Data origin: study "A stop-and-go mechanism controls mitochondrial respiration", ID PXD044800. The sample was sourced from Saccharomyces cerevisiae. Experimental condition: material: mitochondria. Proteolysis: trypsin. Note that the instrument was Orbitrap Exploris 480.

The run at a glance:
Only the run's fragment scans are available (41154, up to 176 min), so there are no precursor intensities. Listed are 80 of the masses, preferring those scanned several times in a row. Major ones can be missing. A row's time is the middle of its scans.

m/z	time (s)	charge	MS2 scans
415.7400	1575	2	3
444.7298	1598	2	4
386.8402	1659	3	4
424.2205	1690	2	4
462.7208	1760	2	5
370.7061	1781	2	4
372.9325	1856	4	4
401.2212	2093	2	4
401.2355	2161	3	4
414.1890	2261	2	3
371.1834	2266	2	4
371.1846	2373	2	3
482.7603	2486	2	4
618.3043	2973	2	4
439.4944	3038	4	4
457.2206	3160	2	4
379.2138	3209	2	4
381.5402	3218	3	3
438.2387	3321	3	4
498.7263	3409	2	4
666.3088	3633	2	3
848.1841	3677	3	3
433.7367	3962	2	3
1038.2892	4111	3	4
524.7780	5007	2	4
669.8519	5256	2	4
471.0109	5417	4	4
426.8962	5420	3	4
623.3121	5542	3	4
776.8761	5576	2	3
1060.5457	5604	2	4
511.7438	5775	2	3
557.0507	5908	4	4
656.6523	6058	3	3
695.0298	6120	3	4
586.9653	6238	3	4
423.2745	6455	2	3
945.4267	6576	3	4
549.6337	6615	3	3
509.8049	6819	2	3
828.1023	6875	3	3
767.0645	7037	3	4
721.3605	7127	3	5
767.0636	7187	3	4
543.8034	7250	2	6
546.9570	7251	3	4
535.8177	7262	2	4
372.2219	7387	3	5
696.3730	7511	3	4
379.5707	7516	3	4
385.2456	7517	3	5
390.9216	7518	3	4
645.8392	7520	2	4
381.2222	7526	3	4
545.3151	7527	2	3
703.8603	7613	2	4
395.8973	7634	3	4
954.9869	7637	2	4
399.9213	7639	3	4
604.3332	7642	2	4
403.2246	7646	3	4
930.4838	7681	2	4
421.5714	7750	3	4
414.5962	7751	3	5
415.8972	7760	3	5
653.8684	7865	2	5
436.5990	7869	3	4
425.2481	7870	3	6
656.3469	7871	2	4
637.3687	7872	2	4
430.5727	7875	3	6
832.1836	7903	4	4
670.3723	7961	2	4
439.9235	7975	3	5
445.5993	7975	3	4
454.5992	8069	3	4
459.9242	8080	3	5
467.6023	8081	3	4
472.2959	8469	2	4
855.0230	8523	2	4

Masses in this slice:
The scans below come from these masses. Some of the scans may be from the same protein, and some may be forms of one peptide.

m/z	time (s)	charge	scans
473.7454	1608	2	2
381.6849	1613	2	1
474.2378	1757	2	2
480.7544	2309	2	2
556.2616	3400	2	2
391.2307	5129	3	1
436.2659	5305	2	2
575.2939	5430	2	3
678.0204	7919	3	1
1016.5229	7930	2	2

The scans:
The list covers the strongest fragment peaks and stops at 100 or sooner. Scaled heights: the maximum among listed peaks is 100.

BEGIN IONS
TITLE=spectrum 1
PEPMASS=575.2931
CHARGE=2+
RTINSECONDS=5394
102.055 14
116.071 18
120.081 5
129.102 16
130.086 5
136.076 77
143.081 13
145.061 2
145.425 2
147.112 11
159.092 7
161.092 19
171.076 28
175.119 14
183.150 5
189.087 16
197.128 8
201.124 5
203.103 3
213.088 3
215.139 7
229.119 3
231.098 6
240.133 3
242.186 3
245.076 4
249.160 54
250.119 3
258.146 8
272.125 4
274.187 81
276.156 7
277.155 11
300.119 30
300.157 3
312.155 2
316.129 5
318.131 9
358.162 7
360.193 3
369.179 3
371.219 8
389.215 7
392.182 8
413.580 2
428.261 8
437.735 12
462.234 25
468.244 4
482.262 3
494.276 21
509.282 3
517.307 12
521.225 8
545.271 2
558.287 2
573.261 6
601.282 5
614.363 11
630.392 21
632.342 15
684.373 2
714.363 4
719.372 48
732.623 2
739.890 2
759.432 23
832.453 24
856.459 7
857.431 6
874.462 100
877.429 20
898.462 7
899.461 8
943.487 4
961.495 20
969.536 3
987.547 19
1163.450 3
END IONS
Peak annotations: {"y1": 147.112, "y2": 276.156, "y3": 462.234, "y5": 632.342, "y6": 719.372, "y6 2+": 360.193, "y7": 832.453, "y8": 961.495, "b2": 189.087, "b3": 318.131, "y1-H2O": 129.102, "y1-NH3": 130.086, "y2-H2O": 258.146, "y4-NH3": 558.287, "y8-H2O": 943.487, "b2-H2O": 171.076, "b3-H2O": 300.119, "a2": 161.092, "Imm-E": 102.055, "Imm-W": 159.092}
Top candidate: STEISGIWEK
Match probability: 99%
Protein: Small ribosomal subunit protein uS2m (MRP4, P32902)

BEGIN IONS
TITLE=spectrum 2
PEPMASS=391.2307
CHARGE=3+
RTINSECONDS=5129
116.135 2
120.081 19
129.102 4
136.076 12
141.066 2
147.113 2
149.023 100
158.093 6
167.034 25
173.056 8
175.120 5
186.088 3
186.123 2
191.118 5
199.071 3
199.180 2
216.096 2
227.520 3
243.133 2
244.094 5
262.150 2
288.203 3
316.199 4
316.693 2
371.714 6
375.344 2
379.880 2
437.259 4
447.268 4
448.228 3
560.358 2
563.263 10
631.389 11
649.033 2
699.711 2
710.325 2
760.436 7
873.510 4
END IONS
Peak annotations: {"y1": 175.120, "y2": 262.150, "y3": 447.268, "y4": 560.358, "y5": 631.389, "y5 2+": 316.199, "y6": 760.436, "y7": 873.510, "y7 2+": 437.259, "b2": 186.088, "y6-H2O 2+": 371.714, "a2": 158.093}
Top candidate: NALLEAIK[Carbamidomethyl]SR
Match probability: 90%
Protein: Small ribosomal subunit protein uS2m (MRP4, P32902)

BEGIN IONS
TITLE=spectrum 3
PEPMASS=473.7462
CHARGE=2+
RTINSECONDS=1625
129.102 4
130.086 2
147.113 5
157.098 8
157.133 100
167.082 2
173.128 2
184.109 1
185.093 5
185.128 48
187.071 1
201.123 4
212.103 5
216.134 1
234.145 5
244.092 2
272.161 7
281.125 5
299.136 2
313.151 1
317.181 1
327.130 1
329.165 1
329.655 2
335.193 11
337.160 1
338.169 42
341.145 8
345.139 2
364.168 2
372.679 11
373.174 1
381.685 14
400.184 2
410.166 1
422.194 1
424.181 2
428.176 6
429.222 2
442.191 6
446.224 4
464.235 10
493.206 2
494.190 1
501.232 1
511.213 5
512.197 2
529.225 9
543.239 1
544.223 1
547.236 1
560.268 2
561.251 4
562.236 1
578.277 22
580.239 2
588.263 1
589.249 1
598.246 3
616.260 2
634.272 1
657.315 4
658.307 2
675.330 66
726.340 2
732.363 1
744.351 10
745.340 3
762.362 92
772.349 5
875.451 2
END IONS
Peak annotations: {"y1": 147.113, "y2": 234.145, "y3": 335.193, "y4": 464.235, "y5": 578.277, "y6": 675.330, "y6 2+": 338.169, "y7": 762.362, "y7 2+": 381.685, "y8": 875.451, "b2": 185.128, "b3": 272.161, "y1-H2O": 129.102, "y1-NH3": 130.086, "y2-H2O": 216.134, "y3-H2O": 317.181, "y4-H2O": 446.224, "y5-H2O": 560.268, "y5-NH3": 561.251, "y6-H2O": 657.315, "y6-NH3": 658.307, "y6-H2O 2+": 329.165, "y6-NH3 2+": 329.655, "y7-H2O": 744.351, "y7-NH3": 745.340, "y7-H2O 2+": 372.679, "y7-NH3 2+": 373.174, "y8-H2O 2+": 429.222, "a2": 157.133, "internal SP-CO": 157.098, "internal SP-H2O": 167.082, "internal LS-CO": 173.128, "internal PN-CO": 184.109, "internal SP": 185.093, "internal LS": 201.123, "internal PN": 212.103, "internal NE": 244.092, "internal SPN-H2O": 281.125, "internal SPN": 299.136, "internal NET-H2O": 327.130, "internal PNE": 341.145, "internal NET": 345.139, "internal SPNE": 428.176, "internal PNET": 442.191, "internal PNETS": 529.225}
Top candidate: ALSPNETSK
Match probability: 99%
Protein: Small ribosomal subunit protein uS2m (MRP4, P32902)

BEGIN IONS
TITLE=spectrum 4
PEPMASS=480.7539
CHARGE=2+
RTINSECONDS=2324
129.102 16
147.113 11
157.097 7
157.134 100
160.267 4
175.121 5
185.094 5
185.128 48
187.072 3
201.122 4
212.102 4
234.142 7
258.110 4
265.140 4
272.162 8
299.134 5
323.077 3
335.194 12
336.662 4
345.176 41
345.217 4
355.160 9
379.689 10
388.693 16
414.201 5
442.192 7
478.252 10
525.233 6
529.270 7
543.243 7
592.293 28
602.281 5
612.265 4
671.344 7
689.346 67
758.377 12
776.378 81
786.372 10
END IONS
Relative to scan 3, this peptide measures about 14.02 Da heavier. Recurring here: scan 3's b2, b3, y1, y2 and y3. Shifted by that mass, divided by the ion's charge: scan 3's y4 to 478.252, y5 to 592.293, y6 to 689.346, y6 2+ to 345.176, y7 to 776.378.
Peak annotations: {"y1": 147.113, "y2": 234.142, "y3": 335.194, "y4": 478.252, "y5": 592.293, "y6": 689.346, "y6 2+": 345.176, "y7": 776.378, "y7 2+": 388.693, "b2": 185.128, "b3": 272.162, "y1-H2O": 129.102, "y6-NH3 2+": 336.662, "y7-H2O 2+": 379.689, "a2": 157.134, "internal SP-CO": 157.097, "internal SP": 185.094, "internal LS": 201.122, "internal PN": 212.102, "internal NE[Methyl]": 258.110, "internal SPN": 299.134, "internal PNE[Methyl]": 355.160, "internal SPNE[Methyl]": 442.192, "internal PNE[Methyl]TS": 543.243}
Top candidate: ALSPNE[Methyl]TSK
Match probability: 90%
Protein: Small ribosomal subunit protein uS2m (MRP4, P32902)

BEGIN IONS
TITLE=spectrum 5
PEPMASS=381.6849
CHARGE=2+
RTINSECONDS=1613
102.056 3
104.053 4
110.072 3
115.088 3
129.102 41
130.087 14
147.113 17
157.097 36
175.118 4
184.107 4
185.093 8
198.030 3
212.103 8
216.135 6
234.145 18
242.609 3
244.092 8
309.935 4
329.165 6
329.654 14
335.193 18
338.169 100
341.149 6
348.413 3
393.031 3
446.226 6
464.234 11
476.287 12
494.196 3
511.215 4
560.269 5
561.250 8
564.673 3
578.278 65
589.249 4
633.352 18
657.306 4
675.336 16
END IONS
Relative to scan 3, this peptide measures about 184.12 Da lighter. Recurring here: that scan's y1, y2, y3, y4, y5, y6 and y6 2+.
Peak annotations: {"y1": 147.113, "y2": 234.145, "y3": 335.193, "y4": 464.234, "y5": 578.278, "y6": 675.336, "y6 2+": 338.169, "b2": 185.093, "y1-H2O": 129.102, "y1-NH3": 130.087, "y2-H2O": 216.135, "y4-H2O": 446.226, "y5-H2O": 560.269, "y5-NH3": 561.250, "y6-H2O 2+": 329.165, "y6-NH3 2+": 329.654, "b5-H2O": 511.215, "a2": 157.097, "internal PN-CO": 184.107, "internal PN": 212.103, "internal NE": 244.092, "Imm-E": 102.056}
Top candidate: SPNETSK
Match probability: 99%
Protein: Small ribosomal subunit protein uS2m (MRP4, P32902)

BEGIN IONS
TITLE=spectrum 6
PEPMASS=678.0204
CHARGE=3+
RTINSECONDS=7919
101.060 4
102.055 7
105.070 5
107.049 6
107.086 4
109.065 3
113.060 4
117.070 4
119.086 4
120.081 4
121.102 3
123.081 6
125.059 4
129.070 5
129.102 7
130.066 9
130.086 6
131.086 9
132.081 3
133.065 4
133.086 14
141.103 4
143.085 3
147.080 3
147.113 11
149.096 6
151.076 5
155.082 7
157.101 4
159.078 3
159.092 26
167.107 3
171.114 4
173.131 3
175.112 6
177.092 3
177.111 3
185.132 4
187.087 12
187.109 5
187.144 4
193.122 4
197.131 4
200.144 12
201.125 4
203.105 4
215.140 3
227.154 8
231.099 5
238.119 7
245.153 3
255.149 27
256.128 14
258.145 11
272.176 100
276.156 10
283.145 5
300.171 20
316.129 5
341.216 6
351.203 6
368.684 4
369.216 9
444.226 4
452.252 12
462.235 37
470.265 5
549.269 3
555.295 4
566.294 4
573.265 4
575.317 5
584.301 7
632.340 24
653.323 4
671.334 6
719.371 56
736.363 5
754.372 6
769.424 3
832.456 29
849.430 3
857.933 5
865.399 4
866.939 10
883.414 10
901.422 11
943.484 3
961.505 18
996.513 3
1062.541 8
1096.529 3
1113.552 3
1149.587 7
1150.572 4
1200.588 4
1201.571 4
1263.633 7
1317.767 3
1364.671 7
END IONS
Against scan 1, the neutral mass is about 882.47 Da heavier. Recurring here: scan 1's y1, y2, y3, y5, y6, y7 and y8. Moved by the same mass: scan 1's b3 to 1200.588 (b11 here).
Peak annotations: {"y1": 147.113, "y2": 276.156, "y3": 462.235, "y4": 575.317, "y5": 632.340, "y6": 719.371, "y7": 832.456, "y8": 961.505, "y9": 1062.541, "y10": 1149.587, "y11": 1263.633, "y12": 1364.671, "y16 2+": 866.939, "b2": 300.171, "b5": 555.295, "b7": 769.424, "b11": 1200.588, "y1-H2O": 129.102, "y1-NH3": 130.086, "y2-H2O": 258.145, "y2-NH3 2+": 130.066, "y3-H2O": 444.226, "y8-H2O": 943.484, "y16-H2O 2+": 857.933, "a2": 272.176, "internal PG": 155.082, "internal GT": 159.078, "internal GI": 171.114, "internal TL-CO": 187.144, "internal IS": 201.125, "internal TE-CO": 203.105, "internal TL": 215.140, "internal TE": 231.099, "internal PGT-H2O": 238.119, "internal PGT": 256.128, "internal WE": 316.129, "internal IPGT": 369.216, "internal PGTLTN": 584.301, "Imm-E": 102.055, "Imm-W": 159.092}
Top candidate: WIPGTLTNSTEISGIWEK
Match probability: 99%
Protein: Small ribosomal subunit protein uS2m (MRP4, P32902)

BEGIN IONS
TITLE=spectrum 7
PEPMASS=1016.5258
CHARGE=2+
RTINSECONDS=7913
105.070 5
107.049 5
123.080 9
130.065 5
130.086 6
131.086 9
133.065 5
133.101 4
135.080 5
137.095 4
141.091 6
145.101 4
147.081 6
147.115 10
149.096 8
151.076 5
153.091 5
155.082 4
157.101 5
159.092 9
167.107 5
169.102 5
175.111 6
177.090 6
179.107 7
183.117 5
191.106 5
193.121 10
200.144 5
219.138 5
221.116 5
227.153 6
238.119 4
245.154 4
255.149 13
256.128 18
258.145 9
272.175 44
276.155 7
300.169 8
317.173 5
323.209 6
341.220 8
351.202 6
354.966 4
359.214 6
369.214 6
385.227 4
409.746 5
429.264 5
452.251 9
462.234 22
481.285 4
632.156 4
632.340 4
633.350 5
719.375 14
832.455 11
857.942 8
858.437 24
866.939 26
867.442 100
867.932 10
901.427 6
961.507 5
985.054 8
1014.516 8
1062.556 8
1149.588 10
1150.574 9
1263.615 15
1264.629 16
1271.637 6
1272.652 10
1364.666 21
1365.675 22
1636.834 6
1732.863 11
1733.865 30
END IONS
Same neutral mass as scan 6, in a different charge state and at about the same time. Recurring here: that scan's y6, y7, y8, y9, y10, y11, y12 and y16 2+.
Peak annotations: {"y1": 147.115, "y2": 276.155, "y3": 462.234, "y5": 632.340, "y6": 719.375, "y7": 832.455, "y8": 961.507, "y9": 1062.556, "y10": 1149.588, "y11": 1263.615, "y12": 1364.666, "y16": 1732.863, "y16 2+": 866.939, "b2": 300.169, "y1-NH3": 130.086, "y2-H2O": 258.145, "y16-H2O 2+": 857.942, "y16-NH3 2+": 858.437, "a2": 272.175, "internal PGT-H2O": 238.119, "internal PGT": 256.128, "internal IPGT": 369.214, "Imm-W": 159.092, "y11 iso1": 1264.629, "y12 iso1": 1365.675}
Top candidate: WIPGTLTNSTEISGIWEK
Match probability: 99%
Protein: Small ribosomal subunit protein uS2m (MRP4, P32902)

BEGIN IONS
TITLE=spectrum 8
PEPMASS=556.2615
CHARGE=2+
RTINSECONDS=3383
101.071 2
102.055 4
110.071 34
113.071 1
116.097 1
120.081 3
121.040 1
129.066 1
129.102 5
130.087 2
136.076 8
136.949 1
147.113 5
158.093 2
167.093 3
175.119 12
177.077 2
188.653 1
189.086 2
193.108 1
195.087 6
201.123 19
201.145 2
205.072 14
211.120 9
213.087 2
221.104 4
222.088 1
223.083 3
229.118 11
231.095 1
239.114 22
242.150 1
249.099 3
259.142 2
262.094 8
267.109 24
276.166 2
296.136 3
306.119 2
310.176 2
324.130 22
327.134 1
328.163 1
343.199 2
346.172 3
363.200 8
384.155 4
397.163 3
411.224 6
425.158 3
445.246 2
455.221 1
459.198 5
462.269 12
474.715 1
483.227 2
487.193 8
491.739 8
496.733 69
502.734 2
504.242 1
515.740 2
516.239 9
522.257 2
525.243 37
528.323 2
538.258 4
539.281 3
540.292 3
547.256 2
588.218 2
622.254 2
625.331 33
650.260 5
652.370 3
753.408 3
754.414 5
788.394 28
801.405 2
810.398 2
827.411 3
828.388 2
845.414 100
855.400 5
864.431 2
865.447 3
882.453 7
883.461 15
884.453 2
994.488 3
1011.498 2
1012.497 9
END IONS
Peak annotations: {"y1": 175.119, "y2": 276.166, "y3": 363.200, "y4": 462.269, "y5": 625.331, "y6": 788.394, "y7": 845.414, "y8 2+": 491.739, "b2": 267.109, "b3": 324.130, "b4": 487.193, "b5": 650.260, "y1-NH3": 158.093, "y2-NH3": 259.142, "y3-NH3": 346.172, "y7-H2O": 827.411, "y7-NH3": 828.388, "y8-NH3 2+": 483.227, "b2-H2O": 249.099, "b3-H2O": 306.119, "a1": 102.055, "a2": 239.114, "a3": 296.136, "a4": 459.198, "p-H2O 2+": 547.256, "internal HG-CO": 167.093, "internal ST": 189.086, "internal HG": 195.087, "internal YY": 327.134, "internal GYY": 384.155, "Imm-H": 110.071, "Imm-Y": 136.076}
Top candidate: [Formyl]-THGYYVSTR
Match probability: 85%
Other candidates: T[Formyl]HGYYVSTR 5%
Protein: Small ribosomal subunit protein uS2m (MRP4, P32902)

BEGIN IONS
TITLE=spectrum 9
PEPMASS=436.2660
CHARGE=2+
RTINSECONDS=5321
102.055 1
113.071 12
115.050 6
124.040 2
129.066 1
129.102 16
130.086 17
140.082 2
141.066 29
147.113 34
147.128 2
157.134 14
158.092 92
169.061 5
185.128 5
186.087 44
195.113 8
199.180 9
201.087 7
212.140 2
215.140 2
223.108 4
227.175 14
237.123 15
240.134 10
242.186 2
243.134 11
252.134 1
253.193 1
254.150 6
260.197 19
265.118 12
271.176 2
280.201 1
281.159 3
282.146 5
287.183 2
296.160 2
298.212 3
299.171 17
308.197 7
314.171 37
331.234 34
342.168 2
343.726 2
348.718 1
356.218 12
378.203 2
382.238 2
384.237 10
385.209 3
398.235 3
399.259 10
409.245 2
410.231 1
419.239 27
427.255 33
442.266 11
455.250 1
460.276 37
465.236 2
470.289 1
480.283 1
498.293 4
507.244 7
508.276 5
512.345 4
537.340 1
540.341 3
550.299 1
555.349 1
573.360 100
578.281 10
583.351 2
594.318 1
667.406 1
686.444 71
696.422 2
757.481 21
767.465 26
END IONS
Compared with scan 2, the neutral mass is about 300.15 Da lighter. Recurring here: scan 2's b2. Moved by the same mass: that scan's y3 to 147.113 (y1 here), y4 to 260.197 (y2 here), y5 to 331.234 (y3 here), y6 to 460.276 (y4 here), y7 to 573.360 (y5 here).
Peak annotations: {"y1": 147.113, "y2": 260.197, "y3": 331.234, "y4": 460.276, "y5": 573.360, "y5 2+": 287.183, "y6": 686.444, "y6 2+": 343.726, "y7": 757.481, "b2": 186.087, "b3": 299.171, "y1-H2O": 129.102, "y1-NH3": 130.086, "y2-H2O": 242.186, "y4-H2O": 442.266, "y5-H2O": 555.349, "b2-NH3": 169.061, "b3-H2O": 281.159, "b3-NH3": 282.146, "a2": 158.092, "a3": 271.176, "internal AL-CO": 157.134, "internal AL": 185.128, "internal LL-CO": 199.180, "internal EA": 201.087, "internal LE-CO": 215.140, "internal LL": 227.175, "internal LE": 243.134, "internal LEA-H2O": 296.160, "internal ALL": 298.212, "internal LEA": 314.171, "internal LLE": 356.218, "internal ALLE": 427.255, "Imm-E": 102.055}
Top candidate: NALLEAIK
Match probability: 99%
Protein: Small ribosomal subunit protein uS2m (MRP4, P32902)

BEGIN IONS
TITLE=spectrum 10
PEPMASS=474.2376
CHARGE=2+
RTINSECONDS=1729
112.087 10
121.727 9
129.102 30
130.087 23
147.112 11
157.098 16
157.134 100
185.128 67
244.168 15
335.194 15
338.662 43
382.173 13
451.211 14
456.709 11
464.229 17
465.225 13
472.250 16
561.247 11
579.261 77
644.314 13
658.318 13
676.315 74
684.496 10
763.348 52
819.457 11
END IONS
Against scan 3, this peptide measures about 0.98 Da heavier. The peaks in common include that scan's b2, y1, y3 and y4. Shifted by that mass, divided by the ion's charge: scan 3's y5 to 579.261, y6 to 676.315, y6 2+ to 338.662, y7 to 763.348, y7 2+ to 382.173.
Peak annotations: {"y1": 147.112, "y3": 335.194, "y4": 464.229, "y5": 579.261, "y6": 676.315, "y6 2+": 338.662, "y7": 763.348, "y7 2+": 382.173, "b2": 185.128, "y1-H2O": 129.102, "y1-NH3": 130.087, "y5-H2O": 561.247, "a2": 157.134, "a3": 244.168, "p-H2O 2+": 465.225}
Top candidate: ALSPN[Deamidated]ETSK
Match probability: 98%
Protein: Small ribosomal subunit protein uS2m (MRP4, P32902)

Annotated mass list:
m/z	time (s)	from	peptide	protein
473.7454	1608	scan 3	ALSPNETSK	MRP4
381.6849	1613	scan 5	SPNETSK	MRP4
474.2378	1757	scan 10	ALSPN[Deamidated]ETSK	MRP4
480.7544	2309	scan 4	ALSPNE[Methyl]TSK	MRP4
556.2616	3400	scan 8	[Formyl]-THGYYVSTR (site uncertain)	MRP4
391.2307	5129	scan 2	NALLEAIK[Carbamidomethyl]SR	MRP4
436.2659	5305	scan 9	NALLEAIK	MRP4
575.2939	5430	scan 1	STEISGIWEK	MRP4
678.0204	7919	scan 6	WIPGTLTNSTEISGIWEK	MRP4
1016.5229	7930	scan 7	WIPGTLTNSTEISGIWEK	MRP4

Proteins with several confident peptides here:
- Scans 1, 2, 3, 4, 5, 6, 7, 8, 9 and 10: 7 peptides of Small ribosomal subunit protein uS2m (MRP4, P32902). These scans cover residues 266-292, 305-313 and 330-339 of its 394 residues.